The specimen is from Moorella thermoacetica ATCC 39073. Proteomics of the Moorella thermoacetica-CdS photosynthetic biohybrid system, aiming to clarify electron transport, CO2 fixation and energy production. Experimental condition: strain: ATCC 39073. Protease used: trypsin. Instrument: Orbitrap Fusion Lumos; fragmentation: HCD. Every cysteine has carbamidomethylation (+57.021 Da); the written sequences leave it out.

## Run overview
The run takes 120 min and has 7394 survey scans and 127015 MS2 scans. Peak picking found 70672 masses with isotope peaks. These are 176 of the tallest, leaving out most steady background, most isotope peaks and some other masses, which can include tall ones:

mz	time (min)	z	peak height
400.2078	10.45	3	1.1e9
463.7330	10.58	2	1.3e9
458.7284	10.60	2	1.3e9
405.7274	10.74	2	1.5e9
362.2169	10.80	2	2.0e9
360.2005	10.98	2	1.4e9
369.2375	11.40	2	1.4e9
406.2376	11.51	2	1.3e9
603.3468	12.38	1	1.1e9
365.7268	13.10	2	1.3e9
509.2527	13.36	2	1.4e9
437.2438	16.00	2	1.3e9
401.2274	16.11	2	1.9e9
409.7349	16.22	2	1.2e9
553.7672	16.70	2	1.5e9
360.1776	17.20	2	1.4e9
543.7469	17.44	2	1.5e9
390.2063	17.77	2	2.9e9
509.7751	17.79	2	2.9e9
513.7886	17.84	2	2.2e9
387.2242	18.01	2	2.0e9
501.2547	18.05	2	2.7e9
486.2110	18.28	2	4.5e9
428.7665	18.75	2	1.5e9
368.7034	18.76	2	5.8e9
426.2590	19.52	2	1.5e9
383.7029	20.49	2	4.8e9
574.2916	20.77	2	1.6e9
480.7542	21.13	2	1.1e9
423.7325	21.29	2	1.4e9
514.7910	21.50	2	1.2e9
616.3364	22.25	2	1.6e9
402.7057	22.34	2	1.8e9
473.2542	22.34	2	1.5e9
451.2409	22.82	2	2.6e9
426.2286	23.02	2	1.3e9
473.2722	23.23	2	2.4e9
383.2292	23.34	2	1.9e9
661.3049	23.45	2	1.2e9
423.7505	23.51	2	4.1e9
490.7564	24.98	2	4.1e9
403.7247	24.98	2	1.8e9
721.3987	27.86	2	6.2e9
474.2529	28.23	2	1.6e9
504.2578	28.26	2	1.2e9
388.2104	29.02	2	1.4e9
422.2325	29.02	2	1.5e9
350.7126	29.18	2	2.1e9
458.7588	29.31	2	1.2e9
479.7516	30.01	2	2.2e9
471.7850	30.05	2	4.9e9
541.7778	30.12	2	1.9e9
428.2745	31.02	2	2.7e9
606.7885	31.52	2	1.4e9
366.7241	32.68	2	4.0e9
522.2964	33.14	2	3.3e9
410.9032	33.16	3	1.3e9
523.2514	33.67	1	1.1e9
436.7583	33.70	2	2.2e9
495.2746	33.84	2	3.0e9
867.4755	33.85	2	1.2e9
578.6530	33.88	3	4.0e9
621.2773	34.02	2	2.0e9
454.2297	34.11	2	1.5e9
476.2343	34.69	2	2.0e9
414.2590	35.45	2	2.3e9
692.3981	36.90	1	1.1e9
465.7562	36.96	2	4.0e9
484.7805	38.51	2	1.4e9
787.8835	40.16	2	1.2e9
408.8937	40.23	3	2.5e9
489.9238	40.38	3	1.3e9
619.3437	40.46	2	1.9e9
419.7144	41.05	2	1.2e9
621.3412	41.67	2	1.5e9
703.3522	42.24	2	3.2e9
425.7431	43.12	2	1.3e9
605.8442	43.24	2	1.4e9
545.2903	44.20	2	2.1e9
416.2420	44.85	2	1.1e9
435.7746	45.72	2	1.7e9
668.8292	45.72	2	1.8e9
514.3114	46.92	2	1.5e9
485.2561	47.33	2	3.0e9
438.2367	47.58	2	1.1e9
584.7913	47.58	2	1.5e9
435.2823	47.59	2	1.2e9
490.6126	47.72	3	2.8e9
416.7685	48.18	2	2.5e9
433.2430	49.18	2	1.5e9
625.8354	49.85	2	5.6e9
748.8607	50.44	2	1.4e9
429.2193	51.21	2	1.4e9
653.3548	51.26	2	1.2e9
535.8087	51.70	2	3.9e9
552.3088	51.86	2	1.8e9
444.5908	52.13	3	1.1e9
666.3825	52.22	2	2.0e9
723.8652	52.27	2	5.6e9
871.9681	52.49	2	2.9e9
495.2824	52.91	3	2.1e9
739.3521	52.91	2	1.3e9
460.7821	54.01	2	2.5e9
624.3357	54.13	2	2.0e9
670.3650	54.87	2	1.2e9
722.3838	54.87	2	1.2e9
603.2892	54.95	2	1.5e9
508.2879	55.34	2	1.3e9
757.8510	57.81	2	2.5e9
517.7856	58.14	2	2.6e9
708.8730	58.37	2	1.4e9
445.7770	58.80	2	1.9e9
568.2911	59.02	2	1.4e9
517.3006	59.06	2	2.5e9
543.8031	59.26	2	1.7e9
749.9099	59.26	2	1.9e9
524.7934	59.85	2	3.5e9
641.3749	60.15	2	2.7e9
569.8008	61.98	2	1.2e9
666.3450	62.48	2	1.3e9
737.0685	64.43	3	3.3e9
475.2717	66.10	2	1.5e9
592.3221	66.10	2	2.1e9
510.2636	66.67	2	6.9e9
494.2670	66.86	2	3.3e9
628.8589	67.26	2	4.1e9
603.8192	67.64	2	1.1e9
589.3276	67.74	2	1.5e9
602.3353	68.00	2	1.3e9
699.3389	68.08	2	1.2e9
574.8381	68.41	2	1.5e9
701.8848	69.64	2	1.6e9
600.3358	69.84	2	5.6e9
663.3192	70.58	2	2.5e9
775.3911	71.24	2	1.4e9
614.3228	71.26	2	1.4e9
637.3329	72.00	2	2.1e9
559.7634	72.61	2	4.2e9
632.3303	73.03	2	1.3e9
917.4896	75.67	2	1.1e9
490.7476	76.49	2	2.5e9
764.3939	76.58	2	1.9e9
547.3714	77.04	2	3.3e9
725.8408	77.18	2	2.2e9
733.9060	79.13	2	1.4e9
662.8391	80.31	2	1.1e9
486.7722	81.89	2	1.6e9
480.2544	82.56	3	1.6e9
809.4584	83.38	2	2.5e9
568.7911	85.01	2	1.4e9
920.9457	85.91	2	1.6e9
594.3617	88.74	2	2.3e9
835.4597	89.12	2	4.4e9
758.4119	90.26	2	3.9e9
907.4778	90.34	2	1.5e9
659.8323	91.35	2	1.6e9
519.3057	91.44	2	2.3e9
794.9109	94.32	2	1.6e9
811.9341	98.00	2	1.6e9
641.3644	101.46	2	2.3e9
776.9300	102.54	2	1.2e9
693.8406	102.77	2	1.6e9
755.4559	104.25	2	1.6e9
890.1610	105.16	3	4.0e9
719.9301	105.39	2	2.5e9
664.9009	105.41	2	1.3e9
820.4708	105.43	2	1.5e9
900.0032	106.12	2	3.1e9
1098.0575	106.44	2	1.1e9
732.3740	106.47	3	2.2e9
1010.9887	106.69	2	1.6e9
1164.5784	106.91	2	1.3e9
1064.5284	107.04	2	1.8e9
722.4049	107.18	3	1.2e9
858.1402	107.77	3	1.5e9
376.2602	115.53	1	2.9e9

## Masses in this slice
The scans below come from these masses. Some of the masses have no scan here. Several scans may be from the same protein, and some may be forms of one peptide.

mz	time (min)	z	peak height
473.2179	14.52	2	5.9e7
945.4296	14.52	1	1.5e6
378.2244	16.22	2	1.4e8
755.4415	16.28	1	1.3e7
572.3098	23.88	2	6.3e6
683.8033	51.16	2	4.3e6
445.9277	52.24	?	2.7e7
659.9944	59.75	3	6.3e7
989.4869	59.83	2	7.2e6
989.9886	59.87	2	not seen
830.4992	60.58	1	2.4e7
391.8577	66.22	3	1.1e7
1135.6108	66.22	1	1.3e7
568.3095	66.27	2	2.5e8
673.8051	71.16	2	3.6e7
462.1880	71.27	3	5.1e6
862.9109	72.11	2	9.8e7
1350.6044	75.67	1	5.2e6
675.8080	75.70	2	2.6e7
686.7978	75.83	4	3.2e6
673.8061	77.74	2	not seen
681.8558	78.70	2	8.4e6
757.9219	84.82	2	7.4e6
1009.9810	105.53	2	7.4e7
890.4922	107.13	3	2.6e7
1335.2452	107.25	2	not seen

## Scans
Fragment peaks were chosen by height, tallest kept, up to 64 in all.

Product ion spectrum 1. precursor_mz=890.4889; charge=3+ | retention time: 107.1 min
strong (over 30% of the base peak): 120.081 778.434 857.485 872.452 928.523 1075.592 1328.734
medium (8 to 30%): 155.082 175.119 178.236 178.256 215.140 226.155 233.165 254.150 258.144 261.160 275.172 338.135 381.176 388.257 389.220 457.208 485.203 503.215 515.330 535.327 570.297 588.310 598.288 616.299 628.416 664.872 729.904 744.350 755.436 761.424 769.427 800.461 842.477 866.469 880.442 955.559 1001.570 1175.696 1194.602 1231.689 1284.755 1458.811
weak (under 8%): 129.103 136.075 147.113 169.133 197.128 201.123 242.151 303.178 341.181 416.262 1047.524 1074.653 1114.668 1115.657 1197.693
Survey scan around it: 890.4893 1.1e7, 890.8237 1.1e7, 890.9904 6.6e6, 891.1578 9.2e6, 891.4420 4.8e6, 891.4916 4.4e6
Top candidate: GTISVDPVTLATSVPGVFAGGDIVLGAR
Estimated confidence: 0.90
From: NADP(+)-dependent formate dehydrogenase subunit beta (fdhB, P77907)
Ion assignments: 120.081 (imm(F)), 175.119 (y1), 242.151 (int. LGA), 254.150 (b3-H2O), 303.178 (y3), 341.181 (b4-H2O), 416.262 (y4), 515.330 (y5), 628.416 (y6), 664.872 (y14++), 800.461 (y8), 857.485 (y9), 928.523 (y10), 1075.592 (y11), 1231.689 (y13), 1328.734 (y14)

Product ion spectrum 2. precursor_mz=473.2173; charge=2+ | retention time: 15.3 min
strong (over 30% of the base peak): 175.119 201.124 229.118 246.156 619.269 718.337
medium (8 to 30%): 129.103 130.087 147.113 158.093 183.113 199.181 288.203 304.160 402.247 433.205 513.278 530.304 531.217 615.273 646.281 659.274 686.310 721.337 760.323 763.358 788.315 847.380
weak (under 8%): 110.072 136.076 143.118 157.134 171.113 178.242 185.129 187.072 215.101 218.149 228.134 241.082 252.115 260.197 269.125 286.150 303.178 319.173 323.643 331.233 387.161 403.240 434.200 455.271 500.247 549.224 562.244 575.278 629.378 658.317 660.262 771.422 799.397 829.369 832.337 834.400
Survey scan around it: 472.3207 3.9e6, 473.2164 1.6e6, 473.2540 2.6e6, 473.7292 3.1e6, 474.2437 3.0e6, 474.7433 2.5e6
Top candidate: LGEPDDSGR
Estimated confidence: 0.90
From: NADP(+)-dependent formate dehydrogenase subunit beta (fdhB, P77907)
Ion assignments: 143.118 (a2), 158.093 (y1-NH3), 171.113 (b2), 175.119 (y1), 319.173 (y3), 323.643 (y6++), 434.200 (y4), 531.217 (y5-H2O), 549.224 (y5), 646.281 (y6), 832.337 (y8)
Probably co-isolated: VEVGEEER (2+, m/z 473.73): 229.118 (b2), 304.160 (y2), 433.205 (y3), 562.244 (y4), 619.269 (y5), 718.337 (y6), 847.380 (y7)

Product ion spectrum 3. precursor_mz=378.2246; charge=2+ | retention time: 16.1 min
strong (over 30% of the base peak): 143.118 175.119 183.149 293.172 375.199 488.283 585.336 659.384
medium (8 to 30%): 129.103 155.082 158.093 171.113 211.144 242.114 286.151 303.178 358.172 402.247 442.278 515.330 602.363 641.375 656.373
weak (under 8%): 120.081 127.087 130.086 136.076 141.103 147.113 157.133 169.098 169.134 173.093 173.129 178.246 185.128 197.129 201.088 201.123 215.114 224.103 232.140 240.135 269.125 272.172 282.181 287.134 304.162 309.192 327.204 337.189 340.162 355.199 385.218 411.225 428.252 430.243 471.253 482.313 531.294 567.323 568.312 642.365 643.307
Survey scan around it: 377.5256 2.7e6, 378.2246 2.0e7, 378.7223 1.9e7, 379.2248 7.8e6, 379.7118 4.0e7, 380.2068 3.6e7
Top candidate: VAPLAER
Estimated confidence: 0.99
From: NADP(+)-dependent formate dehydrogenase subunit beta (fdhB, P77907)
Ion assignments: 141.103 (int. AP-CO), 143.118 (a2), 157.133 (int. LA-CO), 158.093 (y1-NH3), 169.098 (int. AP), 171.113 (b2), 173.093 (int. AE-CO), 175.119 (y1), 183.149 (int. PL-CO), 185.128 (int. LA), 201.088 (int. AE), 211.144 (int. PL), 282.181 (int. APL), 286.151 (y2-H2O), 287.134 (y2-NH3), 293.172 (y5++), 304.162 (y2), 358.172 (y3-NH3), 375.199 (y3), 411.225 (int. PLAE), 471.253 (y4-NH3), 488.283 (y4), 567.323 (y5-H2O), 568.312 (y5-NH3), 585.336 (y5), 656.373 (y6)

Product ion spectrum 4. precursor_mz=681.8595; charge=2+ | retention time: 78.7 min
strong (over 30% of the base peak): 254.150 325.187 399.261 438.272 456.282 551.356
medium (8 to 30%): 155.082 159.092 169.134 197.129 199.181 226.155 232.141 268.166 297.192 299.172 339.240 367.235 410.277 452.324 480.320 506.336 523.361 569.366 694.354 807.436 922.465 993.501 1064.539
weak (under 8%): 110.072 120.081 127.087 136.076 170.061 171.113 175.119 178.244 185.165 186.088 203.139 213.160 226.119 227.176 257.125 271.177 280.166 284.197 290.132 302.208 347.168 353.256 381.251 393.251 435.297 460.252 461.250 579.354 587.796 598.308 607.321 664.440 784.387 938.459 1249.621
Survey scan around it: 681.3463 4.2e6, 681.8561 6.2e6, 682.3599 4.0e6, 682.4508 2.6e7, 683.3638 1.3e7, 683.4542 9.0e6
Top candidate: IGQAADLSFLDGR
Estimated confidence: 0.90
From: NADP(+)-dependent formate dehydrogenase subunit beta (fdhB, P77907)
Ion assignments: 120.081 (imm(F)), 171.113 (b2), 175.119 (y1), 232.141 (y2), 271.177 (a3), 299.172 (b3), 347.168 (y3), 460.252 (y4), 587.796 (y11-H2O++), 607.321 (y5), 694.354 (y6), 807.436 (y7), 922.465 (y8), 993.501 (y9), 1064.539 (y10), 1249.621 (y12)

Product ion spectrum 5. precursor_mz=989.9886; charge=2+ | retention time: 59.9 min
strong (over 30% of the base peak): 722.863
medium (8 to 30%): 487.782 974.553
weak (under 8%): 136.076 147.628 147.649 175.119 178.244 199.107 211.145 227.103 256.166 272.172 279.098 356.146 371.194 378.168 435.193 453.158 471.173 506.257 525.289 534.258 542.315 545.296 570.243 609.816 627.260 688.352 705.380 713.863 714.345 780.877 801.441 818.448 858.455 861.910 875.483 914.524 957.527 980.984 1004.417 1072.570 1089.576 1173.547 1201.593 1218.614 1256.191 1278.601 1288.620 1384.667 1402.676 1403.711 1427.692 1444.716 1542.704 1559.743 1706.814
Top candidate: VGVYDPEEDVGIYGGRPR via the M+1 peak
Estimated confidence: 0.99
From: NADP(+)-dependent formate dehydrogenase subunit beta (fdhB, P77907)
Ion assignments: 136.076 (imm(Y)), 175.119 (y1), 199.107 (int. PE-CO), 227.103 (int. PE), 256.166 (b3), 272.172 (y2), 279.098 (int. YD), 356.146 (int. PEE), 378.168 (int. VYD), 471.173 (int. DPEE), 487.782 (y9++), 506.257 (a5), 525.289 (y5-NH3), 534.258 (b5), 542.315 (y5), 545.296 (y10++), 570.243 (int. PEEDV), 609.816 (y11++), 627.260 (int. PEEDVG), 688.352 (y6-NH3), 705.380 (y6), 713.863 (y13-H2O++), 714.345 (y13-NH3++), 722.863 (y13++), 801.441 (y7-NH3), 858.455 (y8-NH3), 861.910 (y15++), 875.483 (y8), 957.527 (y9-NH3), 974.553 (y9), 980.984 (parent-NH3++), 1004.417 (b9), 1089.576 (y10), 1201.593 (y11-NH3), 1218.614 (y11), 1427.692 (y13-NH3), 1444.716 (y13), 1542.704 (y14-NH3), 1559.743 (y14), 1706.814 (b16)

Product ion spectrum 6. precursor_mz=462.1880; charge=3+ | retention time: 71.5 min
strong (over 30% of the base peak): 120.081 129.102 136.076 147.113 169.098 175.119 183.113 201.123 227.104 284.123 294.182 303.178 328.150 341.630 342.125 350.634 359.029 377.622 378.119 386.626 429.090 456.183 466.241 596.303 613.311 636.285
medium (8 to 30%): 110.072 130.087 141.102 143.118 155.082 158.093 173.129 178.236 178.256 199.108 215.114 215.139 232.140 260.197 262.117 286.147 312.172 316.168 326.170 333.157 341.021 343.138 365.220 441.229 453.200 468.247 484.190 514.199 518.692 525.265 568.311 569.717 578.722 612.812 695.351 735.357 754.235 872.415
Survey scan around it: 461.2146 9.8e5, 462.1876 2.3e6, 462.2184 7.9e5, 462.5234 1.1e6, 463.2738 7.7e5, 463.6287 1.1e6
Top candidate: EVEGGFDFYAGR + a calcium ion in place of two protons (+37.947 Da) (site open)
Estimated confidence: 0.90
From: NADP(+)-dependent formate dehydrogenase subunit beta (fdhB, P77907)
Ion assignments: 120.081 (imm(F)), 136.076 (imm(Y)), 158.093 (y1-NH3), 175.119 (y1), 201.123 (a2), 215.114 (y2-NH3), 232.140 (y2), 262.117 (int. GGF), 303.178 (y3), 343.138 (y9+++), 456.183 (parent-H2O+++), 466.241 (y4), 514.199 (y9++), 569.717 (y10-H2O++), 578.722 (y10++), 613.311 (y5), 754.235 (b7-H2O)

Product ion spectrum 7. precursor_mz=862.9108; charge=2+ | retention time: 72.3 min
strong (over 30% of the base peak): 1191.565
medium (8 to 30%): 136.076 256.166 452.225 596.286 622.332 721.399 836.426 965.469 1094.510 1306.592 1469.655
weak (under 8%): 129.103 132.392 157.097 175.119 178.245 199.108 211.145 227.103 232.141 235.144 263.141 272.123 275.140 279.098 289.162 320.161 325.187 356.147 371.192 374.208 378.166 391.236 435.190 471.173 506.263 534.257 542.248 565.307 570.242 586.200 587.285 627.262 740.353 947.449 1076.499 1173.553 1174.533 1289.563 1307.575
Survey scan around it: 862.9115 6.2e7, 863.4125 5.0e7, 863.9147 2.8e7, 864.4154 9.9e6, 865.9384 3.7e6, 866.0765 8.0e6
Top candidate: VGVYDPEEDVGIYGGR
Estimated confidence: 0.99
From: NADP(+)-dependent formate dehydrogenase subunit beta (fdhB, P77907)
Ion assignments: 129.103 (a2), 136.076 (imm(Y)), 157.097 (b2), 175.119 (y1), 199.108 (int. PE-CO), 227.103 (int. PE), 232.141 (y2), 235.144 (int. VY-CO), 256.166 (b3), 263.141 (int. VY), 272.123 (int. DVG), 279.098 (int. YD), 289.162 (y3), 320.161 (int. GVY), 356.147 (int. PEE), 378.166 (int. VYD), 435.190 (int. GVYD), 452.225 (y4), 471.173 (int. DPEE), 506.263 (a5), 534.257 (b5), 565.307 (y5), 570.242 (int. PEEDV), 587.285 (y11-H2O++), 596.286 (y11++), 622.332 (y6), 627.262 (int. PEEDVG), 721.399 (y7), 836.426 (y8), 965.469 (y9), 1076.499 (y10-H2O), 1094.510 (y10), 1173.553 (y11-H2O), 1174.533 (y11-NH3), 1191.565 (y11), 1289.563 (y12-NH3), 1306.592 (y12), 1469.655 (y13)

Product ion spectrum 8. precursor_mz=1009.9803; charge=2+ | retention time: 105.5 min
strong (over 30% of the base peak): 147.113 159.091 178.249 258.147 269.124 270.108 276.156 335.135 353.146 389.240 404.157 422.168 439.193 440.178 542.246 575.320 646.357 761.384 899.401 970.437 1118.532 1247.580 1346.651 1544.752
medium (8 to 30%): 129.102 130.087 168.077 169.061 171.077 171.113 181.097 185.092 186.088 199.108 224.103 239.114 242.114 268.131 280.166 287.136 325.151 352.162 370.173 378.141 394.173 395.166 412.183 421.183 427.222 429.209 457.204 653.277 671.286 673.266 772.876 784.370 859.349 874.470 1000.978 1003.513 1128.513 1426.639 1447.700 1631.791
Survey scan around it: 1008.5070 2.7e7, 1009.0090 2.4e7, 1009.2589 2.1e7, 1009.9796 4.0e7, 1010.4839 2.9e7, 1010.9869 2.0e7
Top candidate: QGTTSPTVEDELDAWLEK
Estimated confidence: 0.99
From: NADP(+)-dependent formate dehydrogenase subunit beta (fdhB, P77907)
Ion assignments: 129.102 (y1-H2O), 130.087 (y1-NH3), 147.113 (y1), 159.091 (imm(W)), 168.077 (b2-H2O), 169.061 (b2-NH3), 171.113 (int. PT-CO), 181.097 (int. PT-H2O), 185.092 (int. SP), 186.088 (b2), 199.108 (int. PT), 258.147 (y2-H2O), 269.124 (b3-H2O), 270.108 (b3-NH3), 276.156 (y2), 287.136 (b3), 370.173 (b4-H2O), 389.240 (y3), 427.222 (int. PTVE), 457.204 (b5-H2O), 542.246 (int. PTVED), 575.320 (y4), 646.357 (y5), 671.286 (int. PTVEDE), 761.384 (y6), 772.876 (y13++), 874.470 (y7), 1000.978 (parent-H2O++), 1003.513 (y8), 1118.532 (y9), 1247.580 (y10), 1346.651 (y11), 1426.639 (b14-H2O), 1447.700 (y12), 1544.752 (y13), 1631.791 (y14)

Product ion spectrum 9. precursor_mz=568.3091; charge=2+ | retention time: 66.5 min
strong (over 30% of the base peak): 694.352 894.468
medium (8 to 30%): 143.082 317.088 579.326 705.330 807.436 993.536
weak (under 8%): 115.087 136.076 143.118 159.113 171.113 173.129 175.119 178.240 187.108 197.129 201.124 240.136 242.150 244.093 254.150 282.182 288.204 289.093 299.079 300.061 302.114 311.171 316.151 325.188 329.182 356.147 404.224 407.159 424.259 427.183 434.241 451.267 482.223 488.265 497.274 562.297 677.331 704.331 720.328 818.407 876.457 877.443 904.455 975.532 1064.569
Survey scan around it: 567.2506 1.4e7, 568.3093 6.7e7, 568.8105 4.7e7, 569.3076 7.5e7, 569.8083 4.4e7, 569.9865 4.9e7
Top candidate: AAVSIDQYLR
Estimated confidence: 0.99
From: NADP(+)-dependent formate dehydrogenase subunit beta (fdhB, P77907)
Ion assignments: 115.087 (a2), 136.076 (imm(Y)), 143.082 (b2), 143.118 (int. AV-CO), 159.113 (int. VS-CO), 171.113 (int. AV), 173.129 (int. SI-CO), 175.119 (y1), 187.108 (int. VS), 201.124 (int. SI), 242.150 (b3), 244.093 (int. DQ), 288.204 (y2), 311.171 (b4-H2O), 316.151 (int. SID), 329.182 (b4), 404.224 (y6++), 407.159 (int. DQY), 424.259 (b5-H2O), 434.241 (y3-NH3), 451.267 (y3), 488.265 (y8-H2O++), 497.274 (y8++), 562.297 (y4-NH3), 579.326 (y4), 677.331 (y5-NH3), 694.352 (y5), 807.436 (y6), 876.457 (y7-H2O), 877.443 (y7-NH3), 894.468 (y7), 975.532 (y8-H2O), 993.536 (y8), 1064.569 (y9)

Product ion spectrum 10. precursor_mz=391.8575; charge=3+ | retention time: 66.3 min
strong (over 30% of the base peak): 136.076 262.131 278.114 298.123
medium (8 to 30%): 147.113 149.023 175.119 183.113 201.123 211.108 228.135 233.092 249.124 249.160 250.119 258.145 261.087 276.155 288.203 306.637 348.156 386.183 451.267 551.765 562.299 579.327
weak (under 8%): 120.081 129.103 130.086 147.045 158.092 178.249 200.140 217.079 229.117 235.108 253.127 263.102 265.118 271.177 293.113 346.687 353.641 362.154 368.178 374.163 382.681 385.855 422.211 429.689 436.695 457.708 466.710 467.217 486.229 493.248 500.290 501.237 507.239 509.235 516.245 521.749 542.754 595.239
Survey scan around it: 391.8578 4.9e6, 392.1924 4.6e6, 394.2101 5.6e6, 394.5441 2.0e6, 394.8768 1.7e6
Relative to scan 9, the neutral mass is about 37.95 Da heavier. Recurring here: that scan's y1, y2, y3 and y4. Shifted by that mass, divided by the ion's charge: scan 9's y8++ to 516.245.
Top candidate: AAVSIDQYLR with a calcium ion in place of two protons (+37.947 Da); the site is not settled
Estimated confidence: 0.90
From: NADP(+)-dependent formate dehydrogenase subunit beta (fdhB, P77907)
Ion assignments: 136.076 (imm(Y)), 158.092 (y1-NH3), 175.119 (y1), 258.145 (int. AVS), 271.177 (y2-NH3), 288.203 (y2), 368.178 (y9+++), 385.855 (parent-H2O+++), 386.183 (parent-NH3+++), 451.267 (y3), 457.708 (y7-H2O++), 466.710 (y7++), 507.239 (y8-H2O++), 516.245 (y8++), 542.754 (y9-H2O++), 551.765 (y9++), 562.299 (y4-NH3), 579.327 (y4), 595.239 (b6)

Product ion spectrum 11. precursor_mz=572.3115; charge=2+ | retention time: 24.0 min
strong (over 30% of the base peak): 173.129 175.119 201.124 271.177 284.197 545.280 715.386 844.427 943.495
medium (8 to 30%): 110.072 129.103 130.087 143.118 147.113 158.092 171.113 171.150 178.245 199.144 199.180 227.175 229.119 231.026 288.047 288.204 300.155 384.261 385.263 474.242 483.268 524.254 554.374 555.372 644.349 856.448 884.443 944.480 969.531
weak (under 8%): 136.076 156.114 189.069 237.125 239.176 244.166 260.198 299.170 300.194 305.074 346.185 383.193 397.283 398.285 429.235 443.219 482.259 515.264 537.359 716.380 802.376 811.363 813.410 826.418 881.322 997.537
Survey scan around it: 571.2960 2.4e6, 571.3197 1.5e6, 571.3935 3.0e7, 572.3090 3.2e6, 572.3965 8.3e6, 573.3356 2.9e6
Top candidate: TVVEAVAQGNR
Estimated confidence: 0.99
From: NADP(+)-dependent formate dehydrogenase subunit beta (fdhB, P77907)
Ion assignments: 143.118 (int. AV-CO), 158.092 (y1-NH3), 171.113 (int. AV), 171.150 (int. VV-CO), 173.129 (a2), 175.119 (y1), 199.144 (int. VV), 201.124 (b2), 229.119 (int. VE), 299.170 (int. VAQ), 300.155 (int. VEA), 300.194 (b3), 346.185 (y3), 429.235 (b4), 474.242 (y4), 482.259 (b5-H2O), 545.280 (y5), 644.349 (y6), 715.386 (y7), 826.418 (y8-H2O), 844.427 (y8), 943.495 (y9)

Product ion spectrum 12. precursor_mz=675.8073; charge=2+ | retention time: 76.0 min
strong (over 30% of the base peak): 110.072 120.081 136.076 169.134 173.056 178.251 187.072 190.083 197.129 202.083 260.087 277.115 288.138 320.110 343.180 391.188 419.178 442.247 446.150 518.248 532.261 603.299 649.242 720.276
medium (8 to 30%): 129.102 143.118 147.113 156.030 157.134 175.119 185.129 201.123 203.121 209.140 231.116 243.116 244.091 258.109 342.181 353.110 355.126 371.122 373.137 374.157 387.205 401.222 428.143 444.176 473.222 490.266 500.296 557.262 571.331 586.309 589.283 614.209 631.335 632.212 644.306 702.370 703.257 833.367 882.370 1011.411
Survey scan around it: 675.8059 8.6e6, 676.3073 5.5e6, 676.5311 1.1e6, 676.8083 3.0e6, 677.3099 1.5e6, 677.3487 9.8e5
Top candidate: VGMMVLAGEGESNG
Estimated confidence: 0.99
From: NADP(+)-dependent formate dehydrogenase subunit beta (fdhB, P77907)
Ion assignments: 129.102 (a2), 173.056 (y2-NH3), 190.083 (y2), 244.091 (int. GEG), 258.109 (int. AGE), 260.087 (y3-NH3), 277.115 (y3), 288.138 (b3), 320.110 (int. GMM), 373.137 (int. GEGE), 419.178 (b4), 446.150 (y5-NH3), 518.248 (b5), 631.335 (b6), 632.212 (y7-NH3), 649.242 (y7), 702.370 (b7), 703.257 (y8-NH3), 720.276 (y8), 833.367 (y9)

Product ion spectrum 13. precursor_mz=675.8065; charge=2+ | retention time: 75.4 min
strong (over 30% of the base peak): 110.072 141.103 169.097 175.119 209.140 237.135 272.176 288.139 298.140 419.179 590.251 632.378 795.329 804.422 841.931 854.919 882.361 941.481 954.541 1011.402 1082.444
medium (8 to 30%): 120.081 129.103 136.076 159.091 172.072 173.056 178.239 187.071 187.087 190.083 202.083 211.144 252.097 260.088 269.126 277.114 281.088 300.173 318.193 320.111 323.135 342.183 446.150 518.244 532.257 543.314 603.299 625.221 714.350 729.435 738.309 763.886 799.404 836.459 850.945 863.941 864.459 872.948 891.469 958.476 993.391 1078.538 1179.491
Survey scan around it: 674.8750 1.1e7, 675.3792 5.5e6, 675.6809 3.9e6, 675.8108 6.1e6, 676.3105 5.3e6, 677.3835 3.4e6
Same precursor as scan 12. Shared peaks include scan 12's b3, b4, b5, y2 and y3.
Top candidate: VGMMVLAGEGESNG
Estimated confidence: 0.90
From: NADP(+)-dependent formate dehydrogenase subunit beta (fdhB, P77907)
Ion assignments: 129.103 (a2), 172.072 (y2-H2O), 173.056 (y2-NH3), 190.083 (y2), 260.088 (y3-NH3), 277.114 (y3), 288.139 (b3), 419.179 (b4), 446.150 (y5-NH3), 518.244 (b5)
Probably co-isolated: LWQAVMAFHHGDGLLSSR (3+, m/z 675.68): 175.119 (y1), 300.173 (b2), 632.378 (y6), 804.422 (y8), 941.481 (y9), 1078.538 (y10)

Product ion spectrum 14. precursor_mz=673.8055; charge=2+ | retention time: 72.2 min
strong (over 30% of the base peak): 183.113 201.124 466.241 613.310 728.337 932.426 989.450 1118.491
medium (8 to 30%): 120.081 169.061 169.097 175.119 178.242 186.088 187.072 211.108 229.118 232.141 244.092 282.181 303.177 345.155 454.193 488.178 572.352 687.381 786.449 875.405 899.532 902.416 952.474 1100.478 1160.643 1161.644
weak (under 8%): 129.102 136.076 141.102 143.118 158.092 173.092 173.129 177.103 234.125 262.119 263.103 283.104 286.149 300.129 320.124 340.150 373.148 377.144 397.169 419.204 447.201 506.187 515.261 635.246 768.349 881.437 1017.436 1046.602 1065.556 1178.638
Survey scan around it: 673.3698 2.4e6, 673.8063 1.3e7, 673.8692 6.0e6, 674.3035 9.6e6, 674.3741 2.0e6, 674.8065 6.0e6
Compared with scan 6, this peptide measures about 37.95 Da lighter. Recurring here: scan 6's y1, y2, y3, y4 and y5.
Top candidate: EVEGGFDFYAGR
Estimated confidence: 0.99
From: NADP(+)-dependent formate dehydrogenase subunit beta (fdhB, P77907)
Ion assignments: 120.081 (imm(F)), 136.076 (imm(Y)), 158.092 (y1-NH3), 169.061 (int. EG-H2O), 175.119 (y1), 187.072 (int. EG), 201.124 (a2), 211.108 (b2-H2O), 229.118 (b2), 232.141 (y2), 244.092 (int. EGG), 262.119 (int. GGF), 263.103 (int. FD), 286.149 (y3-NH3), 303.177 (y3), 320.124 (int. GFD), 340.150 (b3-H2O), 377.144 (int. GGFD), 397.169 (b4-H2O), 454.193 (b5-H2O), 466.241 (y4), 613.310 (y5), 728.337 (y6), 875.405 (y7), 932.426 (y8), 989.450 (y9), 1100.478 (y10-H2O), 1118.491 (y10)
Probably co-isolated: GQNFLVDANIVR (2+, m/z 673.37): 186.088 (b2), 300.129 (b3), 447.201 (b4), 572.352 (y5), 687.381 (y6), 786.449 (y7), 899.532 (y8), 1046.602 (y9), 1160.643 (y10)

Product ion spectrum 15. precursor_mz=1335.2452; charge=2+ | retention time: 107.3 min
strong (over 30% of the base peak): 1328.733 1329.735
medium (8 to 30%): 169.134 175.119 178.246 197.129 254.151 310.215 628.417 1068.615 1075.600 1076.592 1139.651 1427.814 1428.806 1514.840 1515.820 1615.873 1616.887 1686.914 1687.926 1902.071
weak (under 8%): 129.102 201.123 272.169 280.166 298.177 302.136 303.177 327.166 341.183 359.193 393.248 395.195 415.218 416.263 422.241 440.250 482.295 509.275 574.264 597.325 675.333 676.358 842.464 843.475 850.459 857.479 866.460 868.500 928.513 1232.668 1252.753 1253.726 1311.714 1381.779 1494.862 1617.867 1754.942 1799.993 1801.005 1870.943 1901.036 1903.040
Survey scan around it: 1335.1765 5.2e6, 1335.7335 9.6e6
The same neutral mass as scan 1, at another charge and at about the same time. Recurring here: scan 1's y1, y3, y4, y6, y9, y10, y11 and y14.
Top candidate: GTISVDPVTLATSVPGVFAGGDIVLGAR
Estimated confidence: 0.90
From: NADP(+)-dependent formate dehydrogenase subunit beta (fdhB, P77907)
Ion assignments: 175.119 (y1), 254.151 (b3-H2O), 280.166 (int. PVT-H2O), 298.177 (int. PVT), 302.136 (int. SVD), 303.177 (y3), 341.183 (b4-H2O), 359.193 (b4), 415.218 (int. ISVD), 416.263 (y4), 440.250 (b5-H2O), 482.295 (int. PVTLA), 628.417 (y6), 857.479 (y9), 928.513 (y10), 1075.600 (y11), 1311.714 (y14-NH3), 1328.733 (y14), 1329.735 (y14 isotope), 1427.814 (y15), 1428.806 (y15 isotope), 1514.840 (y16), 1615.873 (y17), 1616.887 (y17 isotope), 1686.914 (y18), 1687.926 (y18 isotope), 1799.993 (y19), 1801.005 (y19 isotope), 1901.036 (y20)

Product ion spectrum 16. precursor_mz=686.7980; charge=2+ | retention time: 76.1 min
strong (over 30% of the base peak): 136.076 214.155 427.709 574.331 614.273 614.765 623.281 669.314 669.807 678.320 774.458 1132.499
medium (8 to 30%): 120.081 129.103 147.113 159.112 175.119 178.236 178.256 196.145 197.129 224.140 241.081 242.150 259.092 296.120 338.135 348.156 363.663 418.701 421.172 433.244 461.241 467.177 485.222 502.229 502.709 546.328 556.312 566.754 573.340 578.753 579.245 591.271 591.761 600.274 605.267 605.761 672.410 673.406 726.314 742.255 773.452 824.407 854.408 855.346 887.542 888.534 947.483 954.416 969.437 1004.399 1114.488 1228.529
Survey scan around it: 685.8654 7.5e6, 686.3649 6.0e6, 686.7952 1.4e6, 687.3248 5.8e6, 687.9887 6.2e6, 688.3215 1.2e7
Top candidate: VGMMVLAGEGESNG plus a sodium ion in place of a proton (+21.982 Da), site not determined
Estimated confidence: 0.40
From: NADP(+)-dependent formate dehydrogenase subunit beta (fdhB, P77907), if the peptide is right
Ion assignments: 129.103 (a2), 742.255 (y8), 855.346 (y9), 954.416 (y10)

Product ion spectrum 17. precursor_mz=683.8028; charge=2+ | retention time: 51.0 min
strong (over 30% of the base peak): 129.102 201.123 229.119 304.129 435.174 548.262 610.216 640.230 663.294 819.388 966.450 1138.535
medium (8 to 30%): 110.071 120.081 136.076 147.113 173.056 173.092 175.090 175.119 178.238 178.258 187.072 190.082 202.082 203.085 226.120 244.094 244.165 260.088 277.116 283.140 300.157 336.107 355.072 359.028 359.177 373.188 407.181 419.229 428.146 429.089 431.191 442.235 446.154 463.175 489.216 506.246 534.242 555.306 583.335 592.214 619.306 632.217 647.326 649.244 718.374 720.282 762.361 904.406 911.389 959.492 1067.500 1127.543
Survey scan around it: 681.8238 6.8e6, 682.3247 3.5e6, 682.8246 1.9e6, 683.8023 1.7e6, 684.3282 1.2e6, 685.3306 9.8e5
Compared with scan 12, this peptide measures about 15.99 Da heavier. Recurring here: scan 12's y2, y3, y7 and y8. Shifted by that mass: scan 12's b3 to 304.129, b4 to 435.174, b5 to 534.242, b6 to 647.326, b7 to 718.374.
Top candidate: VGM(+15.99)MVLAGEGESNG
Estimated confidence: 0.80
Next best: VGMM(+15.99)VLAGEGESNG, 0.20
The peaks do not settle the modification site.
From: NADP(+)-dependent formate dehydrogenase subunit beta (fdhB, P77907)
Ion assignments (first sequence): 129.102 (a2), 173.056 (y2-NH3), 190.082 (y2), 244.094 (int. GEG), 260.088 (y3-NH3), 277.116 (y3), 304.129 (b3), 336.107 (int. GM(+15.99)M), 407.181 (a4), 435.174 (b4), 446.154 (y5-NH3), 463.175 (y5), 506.246 (a5), 534.242 (b5), 592.214 (y6), 632.217 (y7-NH3), 647.326 (b6), 649.244 (y7), 718.374 (b7), 720.282 (y8)

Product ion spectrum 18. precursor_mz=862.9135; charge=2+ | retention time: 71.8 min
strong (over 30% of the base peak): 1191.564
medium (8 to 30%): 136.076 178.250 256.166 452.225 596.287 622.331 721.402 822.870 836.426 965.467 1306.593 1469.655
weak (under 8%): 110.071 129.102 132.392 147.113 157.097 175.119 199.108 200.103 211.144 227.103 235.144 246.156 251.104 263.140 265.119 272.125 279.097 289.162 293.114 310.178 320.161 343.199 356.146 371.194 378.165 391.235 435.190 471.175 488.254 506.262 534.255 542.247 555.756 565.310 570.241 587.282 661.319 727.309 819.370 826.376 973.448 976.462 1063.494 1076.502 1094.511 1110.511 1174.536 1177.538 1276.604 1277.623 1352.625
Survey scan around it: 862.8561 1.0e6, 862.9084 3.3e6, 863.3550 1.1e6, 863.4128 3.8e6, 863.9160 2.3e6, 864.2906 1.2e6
The same precursor as scan 7 and at about the same time. The peaks in common include that scan's y7, y8, y9, y10, y11, y11++, y12 and y13.
Top candidate: VGVYDPEEDVGIYGGR
Estimated confidence: 0.99
From: NADP(+)-dependent formate dehydrogenase subunit beta (fdhB, P77907)
Ion assignments: 129.102 (a2), 136.076 (imm(Y)), 157.097 (b2), 175.119 (y1), 199.108 (int. PE-CO), 227.103 (int. PE), 235.144 (int. VY-CO), 251.104 (int. YD-CO), 256.166 (b3), 263.140 (int. VY), 272.125 (int. DVG), 279.097 (int. YD), 289.162 (y3), 320.161 (int. GVY), 356.146 (int. PEE), 378.165 (int. VYD), 435.190 (int. GVYD), 452.225 (y4), 471.175 (int. DPEE), 506.262 (a5), 534.255 (b5), 565.310 (y5), 570.241 (int. PEEDV), 587.282 (y11-H2O++), 596.287 (y11++), 622.331 (y6), 721.402 (y7), 836.426 (y8), 965.467 (y9), 1076.502 (y10-H2O), 1094.511 (y10), 1174.536 (y11-NH3), 1191.564 (y11), 1306.593 (y12), 1469.655 (y13)

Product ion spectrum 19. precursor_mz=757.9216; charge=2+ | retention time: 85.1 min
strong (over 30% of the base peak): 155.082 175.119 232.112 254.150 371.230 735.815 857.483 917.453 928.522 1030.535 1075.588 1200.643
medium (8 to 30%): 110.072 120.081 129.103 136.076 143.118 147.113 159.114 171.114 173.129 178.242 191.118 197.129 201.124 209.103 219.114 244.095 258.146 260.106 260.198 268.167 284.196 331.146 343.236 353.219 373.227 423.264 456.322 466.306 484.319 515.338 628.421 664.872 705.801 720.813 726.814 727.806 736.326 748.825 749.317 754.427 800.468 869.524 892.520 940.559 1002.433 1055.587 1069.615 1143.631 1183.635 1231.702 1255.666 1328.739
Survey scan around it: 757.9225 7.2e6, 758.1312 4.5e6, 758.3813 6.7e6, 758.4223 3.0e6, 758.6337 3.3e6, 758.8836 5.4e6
Relative to scan 1, the neutral mass is about 1154.62 Da lighter. Recurring here: that scan's y6, y8, y9, y10, y11, y13, y14 and y14++.
Top candidate: SVPGVFAGGDIVLGAR
Estimated confidence: 0.99
From: NADP(+)-dependent formate dehydrogenase subunit beta (fdhB, P77907)
Ion assignments: 120.081 (imm(F)), 159.114 (a2), 175.119 (y1), 254.150 (int. VPG), 353.219 (int. VPGV), 515.338 (y5), 628.421 (y6), 664.872 (y14++), 800.468 (y8), 857.483 (y9), 928.522 (y10), 1075.588 (y11), 1231.702 (y13), 1328.739 (y14)

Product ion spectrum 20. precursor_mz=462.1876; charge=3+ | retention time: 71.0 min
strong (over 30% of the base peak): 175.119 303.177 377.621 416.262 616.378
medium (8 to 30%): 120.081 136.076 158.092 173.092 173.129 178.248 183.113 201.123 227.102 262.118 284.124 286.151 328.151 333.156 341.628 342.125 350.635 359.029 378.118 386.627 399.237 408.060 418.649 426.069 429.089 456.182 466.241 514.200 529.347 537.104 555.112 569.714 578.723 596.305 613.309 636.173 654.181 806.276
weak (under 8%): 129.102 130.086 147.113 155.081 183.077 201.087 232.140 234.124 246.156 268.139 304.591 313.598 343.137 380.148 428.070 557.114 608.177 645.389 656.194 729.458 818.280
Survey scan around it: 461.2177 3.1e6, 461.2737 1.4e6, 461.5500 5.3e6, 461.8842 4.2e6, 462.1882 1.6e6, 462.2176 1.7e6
Same precursor as scan 6. The peaks in common include that scan's y1, y2, y3, y4, y5, y9++, y9+++ and y10++.
Top candidate: EVEGGFDFYAGR, carrying a calcium ion in place of two protons (+37.947 Da) at an undetermined site
Estimated confidence: 0.90
From: NADP(+)-dependent formate dehydrogenase subunit beta (fdhB, P77907)
Ion assignments: 120.081 (imm(F)), 136.076 (imm(Y)), 158.092 (y1-NH3), 175.119 (y1), 201.123 (a2), 232.140 (y2), 262.118 (int. GGF), 286.151 (y3-NH3), 303.177 (y3), 343.137 (y9+++), 456.182 (parent-H2O+++), 466.241 (y4), 514.200 (y9++), 569.714 (y10-H2O++), 578.723 (y10++), 613.309 (y5)

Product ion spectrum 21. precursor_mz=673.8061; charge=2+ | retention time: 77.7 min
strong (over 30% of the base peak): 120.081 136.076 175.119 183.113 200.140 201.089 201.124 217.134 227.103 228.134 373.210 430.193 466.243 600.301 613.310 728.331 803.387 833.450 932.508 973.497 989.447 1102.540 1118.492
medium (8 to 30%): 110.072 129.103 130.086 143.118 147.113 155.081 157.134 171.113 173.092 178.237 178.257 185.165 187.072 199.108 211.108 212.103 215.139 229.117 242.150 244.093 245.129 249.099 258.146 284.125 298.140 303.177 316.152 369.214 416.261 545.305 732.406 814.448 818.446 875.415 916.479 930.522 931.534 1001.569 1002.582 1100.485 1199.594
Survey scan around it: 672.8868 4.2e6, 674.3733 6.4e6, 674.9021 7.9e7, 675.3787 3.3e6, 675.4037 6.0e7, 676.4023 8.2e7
Same precursor as scan 14, but 6 min later. Recurring here: that scan's y1, y3, y4, y5, y6, y7, y9 and y10.
Top candidate: EVEGGFDFYAGR
Estimated confidence: 0.99
From: NADP(+)-dependent formate dehydrogenase subunit beta (fdhB, P77907)
Ion assignments: 120.081 (imm(F)), 136.076 (imm(Y)), 175.119 (y1), 201.124 (a2), 211.108 (b2-H2O), 229.117 (b2), 244.093 (int. EGG), 303.177 (y3), 466.243 (y4), 613.310 (y5), 728.331 (y6), 875.415 (y7), 989.447 (y9), 1100.485 (y10-H2O), 1118.492 (y10)

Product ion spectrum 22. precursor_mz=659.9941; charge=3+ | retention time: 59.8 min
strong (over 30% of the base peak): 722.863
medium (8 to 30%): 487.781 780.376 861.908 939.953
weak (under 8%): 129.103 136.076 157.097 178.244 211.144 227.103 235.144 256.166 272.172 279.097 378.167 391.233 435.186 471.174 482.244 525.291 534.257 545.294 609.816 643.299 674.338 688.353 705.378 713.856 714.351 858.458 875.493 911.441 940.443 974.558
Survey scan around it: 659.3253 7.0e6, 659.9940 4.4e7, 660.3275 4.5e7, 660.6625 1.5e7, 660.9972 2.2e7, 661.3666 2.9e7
Against scan 18, the neutral mass is about 253.15 Da heavier. Shared peaks include that scan's b2, b3 and b5. Shifted by that mass, divided by the ion's charge: that scan's y4 to 705.378 (y6 here), y6 to 875.493 (y8 here), y7 to 974.558 (y9 here), y11++ to 722.863 (y13++ here).
Top candidate: VGVYDPEEDVGIYGGRPR
Estimated confidence: 0.99
From: NADP(+)-dependent formate dehydrogenase subunit beta (fdhB, P77907)
Ion assignments: 129.103 (a2), 136.076 (imm(Y)), 157.097 (b2), 227.103 (int. PE), 256.166 (b3), 272.172 (y2), 279.097 (int. YD), 378.167 (int. VYD), 435.186 (int. GVYD), 471.174 (int. DPEE), 487.781 (y9++), 525.291 (y5-NH3), 534.257 (b5), 545.294 (y10++), 609.816 (y11++), 674.338 (y12++), 688.353 (y6-NH3), 705.378 (y6), 713.856 (y13-H2O++), 714.351 (y13-NH3++), 722.863 (y13++), 780.376 (y14++), 858.458 (y8-NH3), 861.908 (y15++), 875.493 (y8), 911.441 (y16++), 939.953 (y17++), 974.558 (y9)

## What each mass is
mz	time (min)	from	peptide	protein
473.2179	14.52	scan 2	LGEPDDSGR	fdhB
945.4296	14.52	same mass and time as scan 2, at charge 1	LGEPDDSGR	fdhB
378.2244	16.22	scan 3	VAPLAER	fdhB
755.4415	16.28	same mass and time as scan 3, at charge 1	VAPLAER	fdhB
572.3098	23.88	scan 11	TVVEAVAQGNR	fdhB
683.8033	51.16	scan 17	VGM(+15.99)MVLAGEGESNG (site uncertain)	fdhB
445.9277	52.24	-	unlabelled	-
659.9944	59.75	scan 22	VGVYDPEEDVGIYGGRPR	fdhB
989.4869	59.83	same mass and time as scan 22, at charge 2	VGVYDPEEDVGIYGGRPR	fdhB
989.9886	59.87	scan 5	VGVYDPEEDVGIYGGRPR via the M+1 peak	fdhB
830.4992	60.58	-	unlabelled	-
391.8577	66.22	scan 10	AAVSIDQYLR plus a calcium ion in place of two protons (+37.947 Da), site not determined	fdhB
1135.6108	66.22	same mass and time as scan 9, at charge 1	AAVSIDQYLR	fdhB
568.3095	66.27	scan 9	AAVSIDQYLR	fdhB
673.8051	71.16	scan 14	EVEGGFDFYAGR	fdhB
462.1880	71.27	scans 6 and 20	EVEGGFDFYAGR plus a calcium ion in place of two protons (+37.947 Da), site not determined	fdhB
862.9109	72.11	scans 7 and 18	VGVYDPEEDVGIYGGR	fdhB
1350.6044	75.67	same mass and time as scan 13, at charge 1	VGMMVLAGEGESNG	fdhB
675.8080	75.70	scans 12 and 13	VGMMVLAGEGESNG	fdhB
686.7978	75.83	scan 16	VGMMVLAGEGESNG with a sodium ion in place of a proton (+21.982 Da); the site is not settled (only a guess)	fdhB, if the peptide is right
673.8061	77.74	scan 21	EVEGGFDFYAGR	fdhB
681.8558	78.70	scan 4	IGQAADLSFLDGR	fdhB
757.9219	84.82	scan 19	SVPGVFAGGDIVLGAR	fdhB
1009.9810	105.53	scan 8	QGTTSPTVEDELDAWLEK	fdhB
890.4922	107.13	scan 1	GTISVDPVTLATSVPGVFAGGDIVLGAR	fdhB
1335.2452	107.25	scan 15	GTISVDPVTLATSVPGVFAGGDIVLGAR	fdhB

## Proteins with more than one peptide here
- Scans 1, 2, 3, 4, 5, 6, 7, 8, 9, 10, 11, 12, 13, 14, 15, 17, 18, 19, 20, 21 and 22: 12 peptides of NADP(+)-dependent formate dehydrogenase subunit beta (fdhB, P77907). These scans cover residues 521-529, 551-563, 570-654, 659-665, 671-682 and 694-707 of its 707 residues. Scan 16 may belong here too.